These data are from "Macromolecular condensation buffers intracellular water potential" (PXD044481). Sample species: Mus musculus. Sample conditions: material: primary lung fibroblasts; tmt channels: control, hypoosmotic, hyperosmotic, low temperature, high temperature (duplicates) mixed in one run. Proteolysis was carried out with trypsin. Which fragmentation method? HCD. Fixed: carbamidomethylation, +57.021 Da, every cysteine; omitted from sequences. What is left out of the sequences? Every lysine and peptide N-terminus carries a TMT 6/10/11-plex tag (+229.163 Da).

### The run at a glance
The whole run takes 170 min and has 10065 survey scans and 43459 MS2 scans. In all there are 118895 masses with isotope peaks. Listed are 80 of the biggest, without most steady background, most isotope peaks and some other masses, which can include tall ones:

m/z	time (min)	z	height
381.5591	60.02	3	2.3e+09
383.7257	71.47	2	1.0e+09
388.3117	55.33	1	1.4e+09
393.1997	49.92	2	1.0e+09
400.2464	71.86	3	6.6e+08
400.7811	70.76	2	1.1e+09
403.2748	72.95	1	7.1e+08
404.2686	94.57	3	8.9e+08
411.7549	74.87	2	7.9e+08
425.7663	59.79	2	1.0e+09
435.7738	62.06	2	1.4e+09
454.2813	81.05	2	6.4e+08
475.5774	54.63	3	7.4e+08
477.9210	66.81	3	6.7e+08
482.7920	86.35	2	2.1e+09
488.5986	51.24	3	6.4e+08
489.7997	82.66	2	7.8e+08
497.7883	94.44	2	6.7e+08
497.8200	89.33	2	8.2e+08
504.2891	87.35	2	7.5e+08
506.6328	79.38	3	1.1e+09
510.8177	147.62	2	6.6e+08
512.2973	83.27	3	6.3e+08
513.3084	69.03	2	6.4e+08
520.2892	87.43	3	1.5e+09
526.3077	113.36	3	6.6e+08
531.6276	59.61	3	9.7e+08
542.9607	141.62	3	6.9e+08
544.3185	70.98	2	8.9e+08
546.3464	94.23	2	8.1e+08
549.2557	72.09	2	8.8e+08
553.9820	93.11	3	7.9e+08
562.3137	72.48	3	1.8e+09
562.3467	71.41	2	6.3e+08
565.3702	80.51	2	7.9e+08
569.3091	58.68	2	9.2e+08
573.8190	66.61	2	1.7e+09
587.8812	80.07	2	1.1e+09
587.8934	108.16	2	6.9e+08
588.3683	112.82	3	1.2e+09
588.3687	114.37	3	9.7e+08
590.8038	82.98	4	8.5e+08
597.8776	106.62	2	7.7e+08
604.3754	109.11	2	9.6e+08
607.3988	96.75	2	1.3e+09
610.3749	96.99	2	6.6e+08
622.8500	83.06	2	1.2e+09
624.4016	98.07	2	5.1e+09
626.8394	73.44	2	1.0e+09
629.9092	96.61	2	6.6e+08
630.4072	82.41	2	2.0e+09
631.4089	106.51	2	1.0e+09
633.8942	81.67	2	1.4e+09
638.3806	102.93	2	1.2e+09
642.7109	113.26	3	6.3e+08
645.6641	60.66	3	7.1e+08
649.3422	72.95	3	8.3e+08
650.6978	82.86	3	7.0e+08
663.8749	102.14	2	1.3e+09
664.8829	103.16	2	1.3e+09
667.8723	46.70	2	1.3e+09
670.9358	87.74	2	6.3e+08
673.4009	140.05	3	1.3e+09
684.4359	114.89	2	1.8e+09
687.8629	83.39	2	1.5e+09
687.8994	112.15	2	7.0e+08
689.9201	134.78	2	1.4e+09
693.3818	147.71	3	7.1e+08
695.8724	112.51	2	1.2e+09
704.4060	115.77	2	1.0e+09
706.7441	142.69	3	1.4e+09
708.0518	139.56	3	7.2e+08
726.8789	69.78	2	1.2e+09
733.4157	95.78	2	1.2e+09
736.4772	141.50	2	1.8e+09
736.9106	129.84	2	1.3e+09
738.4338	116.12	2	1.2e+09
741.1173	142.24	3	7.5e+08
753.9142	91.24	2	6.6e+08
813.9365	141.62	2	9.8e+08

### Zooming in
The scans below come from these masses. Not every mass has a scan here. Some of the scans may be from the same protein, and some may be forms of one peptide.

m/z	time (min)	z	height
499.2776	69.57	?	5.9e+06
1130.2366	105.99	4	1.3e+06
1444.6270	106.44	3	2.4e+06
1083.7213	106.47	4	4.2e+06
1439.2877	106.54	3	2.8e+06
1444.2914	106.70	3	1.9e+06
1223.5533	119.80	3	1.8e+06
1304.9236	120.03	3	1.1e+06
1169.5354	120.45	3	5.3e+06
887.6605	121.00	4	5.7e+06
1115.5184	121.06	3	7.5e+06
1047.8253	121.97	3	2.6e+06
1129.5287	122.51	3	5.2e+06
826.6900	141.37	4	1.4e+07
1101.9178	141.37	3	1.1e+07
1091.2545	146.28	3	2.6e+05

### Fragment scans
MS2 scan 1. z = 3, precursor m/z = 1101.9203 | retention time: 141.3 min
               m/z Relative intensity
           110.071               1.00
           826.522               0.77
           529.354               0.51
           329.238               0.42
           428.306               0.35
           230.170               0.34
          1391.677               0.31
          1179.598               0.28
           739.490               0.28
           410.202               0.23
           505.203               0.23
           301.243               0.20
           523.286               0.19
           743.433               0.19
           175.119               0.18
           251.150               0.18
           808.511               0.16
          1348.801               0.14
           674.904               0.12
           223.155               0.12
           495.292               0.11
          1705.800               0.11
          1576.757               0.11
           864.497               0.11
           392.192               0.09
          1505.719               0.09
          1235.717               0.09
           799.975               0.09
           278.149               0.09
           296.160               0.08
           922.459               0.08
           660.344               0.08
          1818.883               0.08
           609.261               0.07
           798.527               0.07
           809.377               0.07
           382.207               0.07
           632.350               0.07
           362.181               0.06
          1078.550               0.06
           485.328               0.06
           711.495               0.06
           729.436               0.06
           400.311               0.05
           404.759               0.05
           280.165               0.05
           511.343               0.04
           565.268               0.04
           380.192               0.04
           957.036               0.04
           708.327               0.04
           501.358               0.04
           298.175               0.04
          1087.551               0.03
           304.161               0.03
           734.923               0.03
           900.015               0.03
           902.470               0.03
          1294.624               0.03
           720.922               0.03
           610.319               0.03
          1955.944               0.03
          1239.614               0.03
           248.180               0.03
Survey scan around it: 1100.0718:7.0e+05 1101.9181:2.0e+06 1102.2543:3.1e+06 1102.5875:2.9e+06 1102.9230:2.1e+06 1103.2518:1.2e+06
Peak assignments:
| m/z | ion |
|---|---|
| 175.12 | y1 +R |
| 304.16 | y2 +E |
| 609.26 | y4 +SW(diox) |
| 708.33 | y5 +V |
| 809.38 | y6 +T |
| 922.46 | y7 +L |
| 1078.55 | y9 +GV |
| 1179.60 | y10 +T |
| 1294.62 | y11 +D |
| 1391.68 | y12 +P |
| 1505.72 | y13 +N |
| 1576.76 | y14 +A |
| 1705.80 | y15 +E |
| 1818.88 | y16 +L |
| 1955.94 | y17 +H |
| 1239.61 | y22++ |
| 329.24 | b1 +V |
| 428.31 | b2 +V |
| 529.35 | b3 +T |
| 739.49 | b5 +PL |
| 826.52 | b6 +S |
| 1235.72 | b10 |
| 1348.80 | b11 +L |
| 743.43 | b12++ +H |
| 799.98 | b13++ +L |
| 864.50 | b14++ +E |
| 900.02 | b15++ +A |
| 957.04 | b16++ +N |
| 505.20 | y3-NH3 |
| 511.34 | b3-H2O |
| 808.51 | b6-H2O |
| 734.92 | b12-NH3++ |
| 301.24 | a1 |
| 400.31 | a2 |
| 501.36 | a3 |
| 711.50 | a5 |
| 798.53 | a6 |
| 223.16 | internal-LH-CO |
| 251.15 | internal-LH |
| 278.15 | internal-PPT-H2O |
| 280.17 | internal-VTP-H2O |
| 296.16 | internal-PPT |
| 298.18 | internal-VTP |
| 362.18 | internal-HLE-H2O |
| 380.19 | internal-HLE |
| 410.20 | internal-PPTN |
| 523.29 | internal-PPTNL |
| 660.34 | internal-PPTNLH |
| 110.07 | immonium H |
| 230.17 | tag ion |
First choice: VVTPLSPPTNLHLEANPDTGVLTVSW(diox)ER
Confidence: 90%

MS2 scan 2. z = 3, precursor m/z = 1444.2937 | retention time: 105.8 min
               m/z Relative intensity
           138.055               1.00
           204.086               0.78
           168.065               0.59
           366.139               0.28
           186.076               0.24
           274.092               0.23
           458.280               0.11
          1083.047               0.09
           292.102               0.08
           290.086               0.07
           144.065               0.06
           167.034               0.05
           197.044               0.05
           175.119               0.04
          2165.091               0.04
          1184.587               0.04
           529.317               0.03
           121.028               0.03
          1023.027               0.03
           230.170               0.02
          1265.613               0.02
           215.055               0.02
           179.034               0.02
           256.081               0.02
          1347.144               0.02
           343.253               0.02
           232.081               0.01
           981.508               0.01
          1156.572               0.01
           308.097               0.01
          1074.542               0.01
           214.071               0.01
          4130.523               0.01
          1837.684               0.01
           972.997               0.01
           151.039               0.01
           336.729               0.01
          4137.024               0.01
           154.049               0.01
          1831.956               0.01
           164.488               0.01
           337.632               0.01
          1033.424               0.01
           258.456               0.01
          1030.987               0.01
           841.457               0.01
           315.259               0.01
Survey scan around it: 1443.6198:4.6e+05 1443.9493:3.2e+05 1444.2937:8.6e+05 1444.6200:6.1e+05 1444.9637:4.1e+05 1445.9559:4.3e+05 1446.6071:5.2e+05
Peak assignments:
| m/z | ion |
|---|---|
| 175.12 | y1 +R |
| 343.25 | b1 +L |
| 458.28 | b2 +D |
| 529.32 | b3 +A |
| 841.46 | b6 +PTN |
| 315.26 | a1 |
| 138.06 | ox HexNAc fragment |
| 144.07 | ox HexNAc fragment |
| 168.07 | ox HexNAc-2H2O |
| 186.08 | ox HexNAc-H2O |
| 204.09 | ox HexNAc |
| 274.09 | ox NeuAc-H2O |
| 292.10 | ox NeuAc |
| 366.14 | ox HexHexNAc |
| 981.51 | Y0++ |
| 1083.05 | Y1++ |
| 1184.59 | Y2++ |
| 1265.61 | Y3++ |
| 2165.09 | Y1 |
| 230.17 | tag ion |
First choice: LDAPTNLQFVNETDR carrying about 2368 Da of N-glycan of unsettled composition, taking the precursor as the M+1 isotope peak
Confidence: 90%

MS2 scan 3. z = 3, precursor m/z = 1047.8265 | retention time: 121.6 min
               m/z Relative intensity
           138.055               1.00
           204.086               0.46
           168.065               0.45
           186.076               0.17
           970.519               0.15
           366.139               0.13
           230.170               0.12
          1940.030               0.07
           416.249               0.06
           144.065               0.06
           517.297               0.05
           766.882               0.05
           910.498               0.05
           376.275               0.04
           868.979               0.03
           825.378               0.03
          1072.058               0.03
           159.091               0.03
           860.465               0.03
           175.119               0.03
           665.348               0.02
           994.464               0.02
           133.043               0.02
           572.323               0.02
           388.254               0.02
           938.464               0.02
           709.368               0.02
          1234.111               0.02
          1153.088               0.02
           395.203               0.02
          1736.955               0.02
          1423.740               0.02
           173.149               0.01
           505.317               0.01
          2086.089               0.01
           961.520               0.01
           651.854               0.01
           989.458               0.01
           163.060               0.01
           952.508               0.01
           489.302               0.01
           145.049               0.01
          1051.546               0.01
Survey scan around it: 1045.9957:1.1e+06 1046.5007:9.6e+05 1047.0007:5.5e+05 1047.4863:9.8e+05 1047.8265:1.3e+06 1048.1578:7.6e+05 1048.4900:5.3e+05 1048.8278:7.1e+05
Peak assignments:
| m/z | ion |
|---|---|
| 175.12 | y1 +R |
| 395.20 | y3 +GY |
| 416.25 | b1 +W |
| 517.30 | b2 +T |
| 910.50 | b6-H2O |
| 388.25 | a1 |
| 489.30 | a2 |
| 138.06 | ox HexNAc fragment |
| 144.07 | ox HexNAc fragment |
| 168.07 | ox HexNAc-2H2O |
| 186.08 | ox HexNAc-H2O |
| 204.09 | ox HexNAc |
| 366.14 | ox HexHexNAc |
| 868.98 | Y0++ |
| 970.52 | Y1++ |
| 1072.06 | Y2++ |
| 1153.09 | Y3++ |
| 1234.11 | Y4++ |
| 1736.96 | Y0 |
| 1940.03 | Y1 |
| 2086.09 | Y1+Fuc |
| 159.09 | immonium W |
| 230.17 | tag ion |
First choice: WTPLN(HexNAc3Hex4Fuc1)SSTIIGYR with an M+1 precursor
Confidence: 90%

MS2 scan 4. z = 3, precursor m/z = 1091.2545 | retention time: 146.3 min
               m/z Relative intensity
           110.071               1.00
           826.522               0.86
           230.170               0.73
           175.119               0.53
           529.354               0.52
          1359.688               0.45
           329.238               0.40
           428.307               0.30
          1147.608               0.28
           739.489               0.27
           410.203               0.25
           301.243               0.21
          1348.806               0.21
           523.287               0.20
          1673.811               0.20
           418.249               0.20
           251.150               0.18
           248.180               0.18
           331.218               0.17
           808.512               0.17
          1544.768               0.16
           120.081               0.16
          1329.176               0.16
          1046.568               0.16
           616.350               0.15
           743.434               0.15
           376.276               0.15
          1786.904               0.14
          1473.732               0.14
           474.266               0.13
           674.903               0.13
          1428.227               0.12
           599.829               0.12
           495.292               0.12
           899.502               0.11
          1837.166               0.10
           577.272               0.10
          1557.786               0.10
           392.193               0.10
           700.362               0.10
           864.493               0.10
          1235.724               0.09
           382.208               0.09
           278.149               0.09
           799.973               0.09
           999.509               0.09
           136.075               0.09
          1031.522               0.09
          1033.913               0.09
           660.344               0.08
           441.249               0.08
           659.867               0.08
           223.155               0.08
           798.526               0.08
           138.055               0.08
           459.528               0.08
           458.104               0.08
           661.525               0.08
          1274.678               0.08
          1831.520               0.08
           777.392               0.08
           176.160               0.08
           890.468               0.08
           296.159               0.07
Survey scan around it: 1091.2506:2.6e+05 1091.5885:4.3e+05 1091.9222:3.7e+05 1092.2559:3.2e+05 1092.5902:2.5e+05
Relative to scan 1, this peptide measures about 32.00 Da lighter. Recurring here: that scan's b5, b6, b10, b11, b12++, b13++, b14++ and y1. Shifted by that mass: that scan's y4 to 577.27, y6 to 777.39, y7 to 890.47, y9 to 1046.57, y10 to 1147.61.
Peak assignments:
| m/z | ion |
|---|---|
| 175.12 | y1 +R |
| 577.27 | y4 +SWE |
| 777.39 | y6 +TV |
| 890.47 | y7 +L |
| 1046.57 | y9 +GV |
| 1147.61 | y10 +T |
| 1359.69 | y12 +PD |
| 1473.73 | y13 +N |
| 1544.77 | y14 +A |
| 1673.81 | y15 +E |
| 1786.90 | y16 +L |
| 329.24 | b1 +V |
| 428.31 | b2 +V |
| 529.35 | b3 +T |
| 739.49 | b5 +PL |
| 826.52 | b6 +S |
| 1235.72 | b10 |
| 1348.81 | b11 +L |
| 743.43 | b12++ +H |
| 799.97 | b13++ +L |
| 864.49 | b14++ +E |
| 808.51 | b6-H2O |
| 301.24 | a1 |
| 798.53 | a6 |
| 223.16 | internal-LH-CO |
| 251.15 | internal-LH |
| 278.15 | internal-PPT-H2O |
| 296.16 | internal-PPT |
| 410.20 | internal-PPTN |
| 523.29 | internal-PPTNL |
| 660.34 | internal-PPTNLH |
| 110.07 | immonium H |
| 230.17 | tag ion |
First choice: VVTPLSPPTNLHLEANPDTGVLTVSWER
Confidence: 99%

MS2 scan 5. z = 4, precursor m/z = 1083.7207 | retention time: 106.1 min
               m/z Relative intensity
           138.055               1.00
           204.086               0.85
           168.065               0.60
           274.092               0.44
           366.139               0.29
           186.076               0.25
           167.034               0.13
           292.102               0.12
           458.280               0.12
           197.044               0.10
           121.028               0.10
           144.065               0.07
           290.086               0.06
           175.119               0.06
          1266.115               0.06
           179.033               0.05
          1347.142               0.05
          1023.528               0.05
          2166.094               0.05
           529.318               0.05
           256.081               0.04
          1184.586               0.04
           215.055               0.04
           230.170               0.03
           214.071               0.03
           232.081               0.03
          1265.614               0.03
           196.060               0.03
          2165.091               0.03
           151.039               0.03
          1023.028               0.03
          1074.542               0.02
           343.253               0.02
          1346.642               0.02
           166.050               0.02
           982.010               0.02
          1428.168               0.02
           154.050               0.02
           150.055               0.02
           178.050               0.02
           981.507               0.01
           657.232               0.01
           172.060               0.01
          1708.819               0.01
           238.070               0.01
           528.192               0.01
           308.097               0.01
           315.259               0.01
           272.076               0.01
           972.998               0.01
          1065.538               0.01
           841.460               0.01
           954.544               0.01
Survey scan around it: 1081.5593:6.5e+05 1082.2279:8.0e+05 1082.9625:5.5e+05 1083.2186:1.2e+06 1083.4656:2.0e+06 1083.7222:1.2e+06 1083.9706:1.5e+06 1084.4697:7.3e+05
Peak assignments:
| m/z | ion |
|---|---|
| 175.12 | y1 +R |
| 343.25 | b1 +L |
| 458.28 | b2 +D |
| 529.32 | b3 +A |
| 841.46 | b6 +PTN |
| 954.54 | b7 +L |
| 315.26 | a1 |
| 138.06 | ox HexNAc fragment |
| 144.07 | ox HexNAc fragment |
| 168.07 | ox HexNAc-2H2O |
| 186.08 | ox HexNAc-H2O |
| 204.09 | ox HexNAc |
| 274.09 | ox NeuAc-H2O |
| 292.10 | ox NeuAc |
| 366.14 | ox HexHexNAc |
| 528.19 | ox Hex2HexNAc |
| 657.23 | ox HexHexNAcNeuAc |
| 981.51 | Y0++ |
| 1184.59 | Y2++ |
| 1265.61 | Y3++ |
| 1346.64 | Y4++ |
| 2165.09 | Y1 |
| 230.17 | tag ion |
| 982.01 | Y0++ isotope |
| 1266.12 | Y3++ isotope |
| 1347.14 | Y4++ isotope |
| 2166.09 | Y1 isotope |
First choice: LDAPTNLQFVNETDR with an N-glycan of about 2368 Da, composition not settled, taking the precursor as the M+2 isotope peak
Confidence: 90%

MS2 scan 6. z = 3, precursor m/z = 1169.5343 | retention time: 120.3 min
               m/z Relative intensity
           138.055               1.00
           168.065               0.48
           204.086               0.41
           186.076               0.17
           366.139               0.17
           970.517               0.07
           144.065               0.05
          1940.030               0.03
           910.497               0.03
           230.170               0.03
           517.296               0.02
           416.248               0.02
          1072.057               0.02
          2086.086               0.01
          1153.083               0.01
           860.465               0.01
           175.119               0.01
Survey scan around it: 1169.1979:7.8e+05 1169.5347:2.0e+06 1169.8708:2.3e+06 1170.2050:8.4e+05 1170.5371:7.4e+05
Peak assignments:
| m/z | ion |
|---|---|
| 175.12 | y1 +R |
| 416.25 | b1 +W |
| 517.30 | b2 +T |
| 910.50 | b6-H2O |
| 138.06 | ox HexNAc fragment |
| 144.07 | ox HexNAc fragment |
| 168.07 | ox HexNAc-2H2O |
| 186.08 | ox HexNAc-H2O |
| 204.09 | ox HexNAc |
| 366.14 | ox HexHexNAc |
| 970.52 | Y1++ |
| 1072.06 | Y2++ |
| 1153.08 | Y3++ |
| 1940.03 | Y1 |
| 2086.09 | Y1+Fuc |
| 230.17 | tag ion |
First choice: WTPLN(HexNAc4Hex5Fuc1)SSTIIGYR with an M+1 precursor
Confidence: 90%

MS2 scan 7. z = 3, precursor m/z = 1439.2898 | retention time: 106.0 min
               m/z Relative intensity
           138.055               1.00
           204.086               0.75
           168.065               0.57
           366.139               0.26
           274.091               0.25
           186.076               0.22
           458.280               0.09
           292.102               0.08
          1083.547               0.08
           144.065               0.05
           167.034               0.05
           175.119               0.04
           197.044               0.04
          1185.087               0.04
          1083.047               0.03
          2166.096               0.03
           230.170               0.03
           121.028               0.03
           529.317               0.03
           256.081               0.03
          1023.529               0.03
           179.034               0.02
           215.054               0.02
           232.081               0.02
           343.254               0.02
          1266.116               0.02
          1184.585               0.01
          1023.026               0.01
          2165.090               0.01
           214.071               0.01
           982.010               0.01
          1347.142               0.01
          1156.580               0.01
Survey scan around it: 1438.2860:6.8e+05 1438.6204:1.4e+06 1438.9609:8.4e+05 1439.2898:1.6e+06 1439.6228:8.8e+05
Peak assignments:
| m/z | ion |
|---|---|
| 175.12 | y1 +R |
| 343.25 | b1 +L |
| 458.28 | b2 +D |
| 529.32 | b3 +A |
| 138.06 | ox HexNAc fragment |
| 144.07 | ox HexNAc fragment |
| 168.07 | ox HexNAc-2H2O |
| 186.08 | ox HexNAc-H2O |
| 204.09 | ox HexNAc |
| 366.14 | ox HexHexNAc |
| 1083.05 | Y1++ |
| 1184.59 | Y2++ |
| 2165.09 | Y1 |
| 230.17 | tag ion |
| 1083.55 | Y1++ isotope |
| 1185.09 | Y2++ isotope |
| 2166.10 | Y1 isotope |
First choice: LDAPTNLQFVNETDR with an N-glycan of about 2353 Da, composition not settled, taking the precursor as the M+1 isotope peak
Confidence: 90%

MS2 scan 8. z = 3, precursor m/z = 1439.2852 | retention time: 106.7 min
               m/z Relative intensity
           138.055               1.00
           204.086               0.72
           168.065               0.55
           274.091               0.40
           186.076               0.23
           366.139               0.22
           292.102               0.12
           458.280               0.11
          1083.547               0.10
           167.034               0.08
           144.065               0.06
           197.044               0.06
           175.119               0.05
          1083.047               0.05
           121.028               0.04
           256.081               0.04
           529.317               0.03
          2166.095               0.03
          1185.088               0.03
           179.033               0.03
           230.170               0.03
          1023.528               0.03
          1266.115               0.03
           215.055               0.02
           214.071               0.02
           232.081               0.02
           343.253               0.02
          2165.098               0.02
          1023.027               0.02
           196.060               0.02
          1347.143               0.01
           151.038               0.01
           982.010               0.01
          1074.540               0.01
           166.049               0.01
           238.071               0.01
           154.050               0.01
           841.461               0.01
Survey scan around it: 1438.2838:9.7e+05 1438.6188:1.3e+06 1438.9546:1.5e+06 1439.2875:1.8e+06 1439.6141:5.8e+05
Peak assignments: no assignments
First choice: not identified

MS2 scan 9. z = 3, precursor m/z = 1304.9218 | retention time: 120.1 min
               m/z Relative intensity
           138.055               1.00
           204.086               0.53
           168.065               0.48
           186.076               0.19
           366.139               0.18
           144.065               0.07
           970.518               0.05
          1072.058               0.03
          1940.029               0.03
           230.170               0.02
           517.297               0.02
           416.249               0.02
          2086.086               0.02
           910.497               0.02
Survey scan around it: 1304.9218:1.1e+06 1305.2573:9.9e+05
Peak assignments: no assignments
First choice: no peptide assigned

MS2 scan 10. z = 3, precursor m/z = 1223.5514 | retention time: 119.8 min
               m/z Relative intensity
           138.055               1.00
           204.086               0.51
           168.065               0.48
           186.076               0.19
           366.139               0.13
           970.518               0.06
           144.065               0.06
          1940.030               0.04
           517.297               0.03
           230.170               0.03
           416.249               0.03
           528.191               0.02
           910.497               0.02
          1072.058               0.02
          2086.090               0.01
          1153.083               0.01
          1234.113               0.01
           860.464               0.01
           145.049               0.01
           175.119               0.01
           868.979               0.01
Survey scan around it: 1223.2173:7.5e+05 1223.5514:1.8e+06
Peak assignments:
| m/z | ion |
|---|---|
| 175.12 | y1 +R |
| 416.25 | b1 +W |
| 517.30 | b2 +T |
| 910.50 | b6-H2O |
| 138.06 | ox HexNAc fragment |
| 144.07 | ox HexNAc fragment |
| 168.07 | ox HexNAc-2H2O |
| 186.08 | ox HexNAc-H2O |
| 204.09 | ox HexNAc |
| 366.14 | ox HexHexNAc |
| 528.19 | ox Hex2HexNAc |
| 868.98 | Y0++ |
| 970.52 | Y1++ |
| 1072.06 | Y2++ |
| 1153.08 | Y3++ |
| 1234.11 | Y4++ |
| 1940.03 | Y1 |
| 2086.09 | Y1+Fuc |
| 230.17 | tag ion |
First choice: WTPLN(HexNAc4Hex6Fuc1)SSTIIGYR with an M+1 precursor
Confidence: 90%

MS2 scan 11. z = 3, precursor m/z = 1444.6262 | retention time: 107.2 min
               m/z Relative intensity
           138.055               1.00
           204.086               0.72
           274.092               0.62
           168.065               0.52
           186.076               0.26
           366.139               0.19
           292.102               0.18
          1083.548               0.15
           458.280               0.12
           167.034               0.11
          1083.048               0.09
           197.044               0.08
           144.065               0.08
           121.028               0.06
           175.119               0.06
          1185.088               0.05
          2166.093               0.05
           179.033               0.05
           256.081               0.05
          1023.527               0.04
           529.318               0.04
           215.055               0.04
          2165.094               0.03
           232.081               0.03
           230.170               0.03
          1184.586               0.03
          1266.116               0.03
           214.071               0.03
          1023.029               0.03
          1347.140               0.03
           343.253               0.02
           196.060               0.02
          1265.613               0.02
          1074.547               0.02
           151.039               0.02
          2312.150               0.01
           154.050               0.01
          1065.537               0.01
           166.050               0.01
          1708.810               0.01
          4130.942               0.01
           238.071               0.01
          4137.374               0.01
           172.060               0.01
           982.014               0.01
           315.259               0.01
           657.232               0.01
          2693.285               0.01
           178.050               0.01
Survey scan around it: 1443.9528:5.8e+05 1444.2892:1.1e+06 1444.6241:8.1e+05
Peak assignments:
| m/z | ion |
|---|---|
| 175.12 | y1 +R |
| 343.25 | b1 +L |
| 458.28 | b2 +D |
| 529.32 | b3 +A |
| 315.26 | a1 |
| 138.06 | ox HexNAc fragment |
| 144.07 | ox HexNAc fragment |
| 168.07 | ox HexNAc-2H2O |
| 186.08 | ox HexNAc-H2O |
| 204.09 | ox HexNAc |
| 274.09 | ox NeuAc-H2O |
| 292.10 | ox NeuAc |
| 366.14 | ox HexHexNAc |
| 657.23 | ox HexHexNAcNeuAc |
| 1083.05 | Y1++ |
| 1184.59 | Y2++ |
| 1265.61 | Y3++ |
| 2165.09 | Y1 |
| 230.17 | tag ion |
| 1083.55 | Y1++ isotope |
| 1185.09 | Y2++ isotope |
| 1266.12 | Y3++ isotope |
| 2166.09 | Y1 isotope |
First choice: LDAPTNLQFVNETDR carrying about 2368 Da of N-glycan of unsettled composition, taking the precursor as the M+2 isotope peak
Confidence: 90%

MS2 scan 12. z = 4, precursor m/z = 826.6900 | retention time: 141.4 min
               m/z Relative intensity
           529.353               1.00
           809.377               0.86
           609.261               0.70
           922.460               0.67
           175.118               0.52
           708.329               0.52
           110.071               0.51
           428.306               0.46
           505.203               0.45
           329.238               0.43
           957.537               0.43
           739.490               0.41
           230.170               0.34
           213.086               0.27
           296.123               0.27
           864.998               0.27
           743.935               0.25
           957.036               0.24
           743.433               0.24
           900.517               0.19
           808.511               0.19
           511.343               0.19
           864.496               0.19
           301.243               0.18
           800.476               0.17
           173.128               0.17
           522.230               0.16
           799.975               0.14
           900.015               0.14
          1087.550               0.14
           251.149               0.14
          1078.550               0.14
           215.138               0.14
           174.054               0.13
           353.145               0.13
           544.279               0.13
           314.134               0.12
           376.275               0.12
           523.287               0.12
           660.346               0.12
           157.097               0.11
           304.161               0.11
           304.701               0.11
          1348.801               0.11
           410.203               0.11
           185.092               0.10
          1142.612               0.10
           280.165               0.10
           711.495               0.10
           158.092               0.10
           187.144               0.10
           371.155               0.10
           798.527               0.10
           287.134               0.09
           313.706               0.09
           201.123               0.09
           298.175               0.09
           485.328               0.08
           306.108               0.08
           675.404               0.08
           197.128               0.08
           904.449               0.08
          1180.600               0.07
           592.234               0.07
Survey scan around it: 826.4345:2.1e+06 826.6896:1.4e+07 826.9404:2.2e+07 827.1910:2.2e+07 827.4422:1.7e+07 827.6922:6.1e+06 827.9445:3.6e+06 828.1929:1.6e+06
The same neutral mass as scan 1, in a different charge state and at about the same time. Recurring here: that scan's b16++, y1, y2, y4, y5, y6, y7 and y9.
Peak assignments:
| m/z | ion |
|---|---|
| 175.12 | y1 +R |
| 304.16 | y2 +E |
| 522.23 | y3 +W(diox) |
| 609.26 | y4 +S |
| 708.33 | y5 +V |
| 809.38 | y6 +T |
| 922.46 | y7 +L |
| 1078.55 | y9 +GV |
| 329.24 | b1 +V |
| 428.31 | b2 +V |
| 529.35 | b3 +T |
| 739.49 | b5 +PL |
| 1348.80 | b11 |
| 743.43 | b12++ +H |
| 799.98 | b13++ +L |
| 864.50 | b14++ +E |
| 900.02 | b15++ +A |
| 957.04 | b16++ +N |
| 158.09 | y1-NH3 |
| 287.13 | y2-NH3 |
| 505.20 | y3-NH3 |
| 592.23 | y4-NH3 |
| 904.45 | y7-H2O |
| 511.34 | b3-H2O |
| 808.51 | b6-H2O |
| 301.24 | a1 |
| 711.50 | a5 |
| 157.10 | internal-GV |
| 173.13 | internal-VT-CO |
| 185.09 | internal-SP |
| 187.14 | internal-LT-CO |
| 197.13 | internal-LT-H2O |
| 201.12 | internal-VT |
| 213.09 | internal-PD |
| 215.14 | internal-LT |
| 251.15 | internal-LH |
| 280.17 | internal-VTP-H2O |
| 296.12 | internal-PDT-H2O |
| 298.18 | internal-VTP |
| 306.11 | internal-SW(diox) |
| 314.13 | internal-PDT |
| 371.16 | internal-PDTG |
| 410.20 | internal-PPTN |
| 523.29 | internal-PPTNL |
| 660.35 | internal-PPTNLH |
| 110.07 | immonium H |
| 230.17 | tag ion |
| 743.94 | b12++ isotope |
| 800.48 | b13++ isotope |
| 865.00 | b14++ isotope |
| 900.52 | b15++ isotope |
| 957.54 | b16++ isotope |
First choice: VVTPLSPPTNLHLEANPDTGVLTVSW(diox)ER
Confidence: 90%

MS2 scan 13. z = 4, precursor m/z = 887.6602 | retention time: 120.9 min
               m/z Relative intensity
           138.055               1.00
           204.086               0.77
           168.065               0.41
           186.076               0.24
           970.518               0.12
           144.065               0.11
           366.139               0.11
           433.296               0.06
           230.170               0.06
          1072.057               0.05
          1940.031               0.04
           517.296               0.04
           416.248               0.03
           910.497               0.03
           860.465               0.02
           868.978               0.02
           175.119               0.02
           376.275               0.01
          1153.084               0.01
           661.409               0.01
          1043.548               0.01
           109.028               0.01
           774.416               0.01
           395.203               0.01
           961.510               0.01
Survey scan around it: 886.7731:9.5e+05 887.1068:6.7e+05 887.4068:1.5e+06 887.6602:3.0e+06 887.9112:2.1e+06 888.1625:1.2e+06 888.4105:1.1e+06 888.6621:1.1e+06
Peak assignments:
| m/z | ion |
|---|---|
| 175.12 | y1 +R |
| 395.20 | y3 +GY |
| 416.25 | b1 +W |
| 517.30 | b2 +T |
| 910.50 | b6-H2O |
| 138.06 | ox HexNAc fragment |
| 144.07 | ox HexNAc fragment |
| 168.07 | ox HexNAc-2H2O |
| 186.08 | ox HexNAc-H2O |
| 204.09 | ox HexNAc |
| 366.14 | ox HexHexNAc |
| 868.98 | Y0++ |
| 970.52 | Y1++ |
| 1043.55 | Y1+Fuc++ |
| 1072.06 | Y2++ |
| 1153.08 | Y3++ |
| 1940.03 | Y1 |
| 230.17 | tag ion |
First choice: WTPLN(HexNAc5Hex4Fuc1)SSTIIGYR with an M+1 precursor
Confidence: 90%

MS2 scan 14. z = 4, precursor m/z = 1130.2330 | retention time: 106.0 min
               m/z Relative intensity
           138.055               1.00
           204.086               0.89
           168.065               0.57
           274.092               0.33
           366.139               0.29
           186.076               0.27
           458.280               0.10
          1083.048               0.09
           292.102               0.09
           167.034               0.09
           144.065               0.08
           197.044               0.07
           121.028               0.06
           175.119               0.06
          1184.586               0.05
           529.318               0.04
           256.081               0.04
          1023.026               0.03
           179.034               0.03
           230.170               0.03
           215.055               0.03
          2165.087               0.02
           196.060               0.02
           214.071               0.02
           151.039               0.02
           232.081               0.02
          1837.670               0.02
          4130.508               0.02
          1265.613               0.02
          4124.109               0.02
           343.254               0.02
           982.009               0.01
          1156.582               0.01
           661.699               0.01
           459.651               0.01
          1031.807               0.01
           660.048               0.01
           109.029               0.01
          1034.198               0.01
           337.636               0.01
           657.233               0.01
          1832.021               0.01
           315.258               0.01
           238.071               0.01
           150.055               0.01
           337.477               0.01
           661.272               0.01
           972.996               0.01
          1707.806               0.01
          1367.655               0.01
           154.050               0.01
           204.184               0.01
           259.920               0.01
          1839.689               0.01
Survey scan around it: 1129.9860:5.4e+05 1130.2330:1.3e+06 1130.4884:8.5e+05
Peak assignments:
| m/z | ion |
|---|---|
| 175.12 | y1 +R |
| 343.25 | b1 +L |
| 458.28 | b2 +D |
| 529.32 | b3 +A |
| 315.26 | a1 |
| 138.06 | ox HexNAc fragment |
| 144.07 | ox HexNAc fragment |
| 168.07 | ox HexNAc-2H2O |
| 186.08 | ox HexNAc-H2O |
| 204.09 | ox HexNAc |
| 366.14 | ox HexHexNAc |
| 1083.05 | Y1++ |
| 1184.59 | Y2++ |
| 1265.61 | Y3++ |
| 2165.09 | Y1 |
| 230.17 | tag ion |
First choice: LDAPTNLQFVNETDR with an N-glycan of about 2556 Da, composition not settled
Confidence: 90%

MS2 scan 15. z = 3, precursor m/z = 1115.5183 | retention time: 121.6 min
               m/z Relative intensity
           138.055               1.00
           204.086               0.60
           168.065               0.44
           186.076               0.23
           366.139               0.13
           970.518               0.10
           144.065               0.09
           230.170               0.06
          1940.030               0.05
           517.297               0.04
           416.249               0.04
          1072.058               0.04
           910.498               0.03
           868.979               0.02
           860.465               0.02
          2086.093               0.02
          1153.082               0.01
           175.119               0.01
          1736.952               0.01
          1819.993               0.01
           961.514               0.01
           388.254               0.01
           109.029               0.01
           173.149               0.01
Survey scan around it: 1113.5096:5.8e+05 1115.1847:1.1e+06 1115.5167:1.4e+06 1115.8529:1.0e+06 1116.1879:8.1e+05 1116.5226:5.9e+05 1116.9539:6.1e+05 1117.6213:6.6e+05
Peak assignments:
| m/z | ion |
|---|---|
| 175.12 | y1 +R |
| 416.25 | b1 +W |
| 517.30 | b2 +T |
| 910.50 | b6-H2O |
| 388.25 | a1 |
| 138.06 | ox HexNAc fragment |
| 144.07 | ox HexNAc fragment |
| 168.07 | ox HexNAc-2H2O |
| 186.08 | ox HexNAc-H2O |
| 204.09 | ox HexNAc |
| 366.14 | ox HexHexNAc |
| 868.98 | Y0++ |
| 970.52 | Y1++ |
| 1072.06 | Y2++ |
| 1153.08 | Y3++ |
| 1736.95 | Y0 |
| 1940.03 | Y1 |
| 2086.09 | Y1+Fuc |
| 230.17 | tag ion |
First choice: WTPLN(HexNAc4Hex4Fuc1)SSTIIGYR with an M+1 precursor
Confidence: 90%

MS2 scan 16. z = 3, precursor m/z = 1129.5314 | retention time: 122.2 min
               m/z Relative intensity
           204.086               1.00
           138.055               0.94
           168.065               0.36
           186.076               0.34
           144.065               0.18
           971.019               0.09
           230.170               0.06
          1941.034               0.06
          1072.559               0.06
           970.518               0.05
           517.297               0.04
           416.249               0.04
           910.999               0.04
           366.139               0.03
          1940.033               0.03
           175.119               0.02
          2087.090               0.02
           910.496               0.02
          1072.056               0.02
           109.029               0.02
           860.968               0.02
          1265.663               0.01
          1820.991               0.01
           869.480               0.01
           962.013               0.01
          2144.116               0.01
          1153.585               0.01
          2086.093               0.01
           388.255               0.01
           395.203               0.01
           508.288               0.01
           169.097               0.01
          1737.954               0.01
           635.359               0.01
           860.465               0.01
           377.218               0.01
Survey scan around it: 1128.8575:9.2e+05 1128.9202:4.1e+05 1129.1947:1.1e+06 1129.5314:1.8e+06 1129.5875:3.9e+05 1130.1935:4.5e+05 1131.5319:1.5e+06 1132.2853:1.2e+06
Peak assignments:
| m/z | ion |
|---|---|
| 175.12 | y1 +R |
| 395.20 | y3 +GY |
| 508.29 | y4 +I |
| 416.25 | b1 +W |
| 517.30 | b2 +T |
| 910.50 | b6-H2O |
| 388.26 | a1 |
| 138.06 | ox HexNAc fragment |
| 144.07 | ox HexNAc fragment |
| 168.07 | ox HexNAc-2H2O |
| 186.08 | ox HexNAc-H2O |
| 204.09 | ox HexNAc |
| 366.14 | ox HexHexNAc |
| 970.52 | Y1++ |
| 1072.06 | Y2++ |
| 1940.03 | Y1 |
| 2086.09 | Y1+Fuc |
| 230.17 | tag ion |
| 971.02 | Y1++ isotope |
| 1072.56 | Y2++ isotope |
| 1941.03 | Y1 isotope |
| 2087.09 | Y1+Fuc isotope |
First choice: WTPLN(HexNAc5Hex3Fuc1)SSTIIGYR with an M+2 precursor
Confidence: 90%

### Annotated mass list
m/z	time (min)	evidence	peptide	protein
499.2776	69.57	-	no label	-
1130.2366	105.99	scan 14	LDAPTNLQFVNETDR plus an N-glycan near 2556 Da; its composition is open	Fn1
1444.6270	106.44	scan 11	LDAPTNLQFVNETDR, glycosylated (about 2368 Da of glycan, composition uncertain), taking the precursor as the M+2 isotope peak	Fn1
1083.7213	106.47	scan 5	LDAPTNLQFVNETDR carrying about 2368 Da of N-glycan of unsettled composition, taking the precursor as the M+2 isotope peak	Fn1
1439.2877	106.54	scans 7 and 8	LDAPTNLQFVNETDR carrying about 2353 Da of N-glycan of unsettled composition, taking the precursor as the M+1 isotope peak	Fn1
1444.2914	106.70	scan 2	LDAPTNLQFVNETDR plus an N-glycan near 2368 Da; its composition is open, taking the precursor as the M+1 isotope peak	Fn1
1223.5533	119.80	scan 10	WTPLN(HexNAc4Hex6Fuc1)SSTIIGYR with an M+1 precursor	Fn1
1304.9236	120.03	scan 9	no label	-
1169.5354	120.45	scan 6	WTPLN(HexNAc4Hex5Fuc1)SSTIIGYR with an M+1 precursor	Fn1
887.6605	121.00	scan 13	WTPLN(HexNAc5Hex4Fuc1)SSTIIGYR with an M+1 precursor	Fn1
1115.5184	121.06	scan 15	WTPLN(HexNAc4Hex4Fuc1)SSTIIGYR with an M+1 precursor	Fn1
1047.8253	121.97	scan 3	WTPLN(HexNAc3Hex4Fuc1)SSTIIGYR with an M+1 precursor	Fn1
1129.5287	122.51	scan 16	WTPLN(HexNAc5Hex3Fuc1)SSTIIGYR with an M+2 precursor	Fn1
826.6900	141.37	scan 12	VVTPLSPPTNLHLEANPDTGVLTVSW(diox)ER	Fn1
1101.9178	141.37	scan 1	VVTPLSPPTNLHLEANPDTGVLTVSW(diox)ER	Fn1
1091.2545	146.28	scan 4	VVTPLSPPTNLHLEANPDTGVLTVSWER	Fn1

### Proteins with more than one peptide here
- Scans 1, 2, 3, 4, 5, 6, 7, 10, 11, 12, 13, 14, 15 and 16: 3 peptides of Fibronectin (Fn1, P11276). These scans cover residues 996-1010, 1169-1196 and 1286-1298 of its 2477 residues.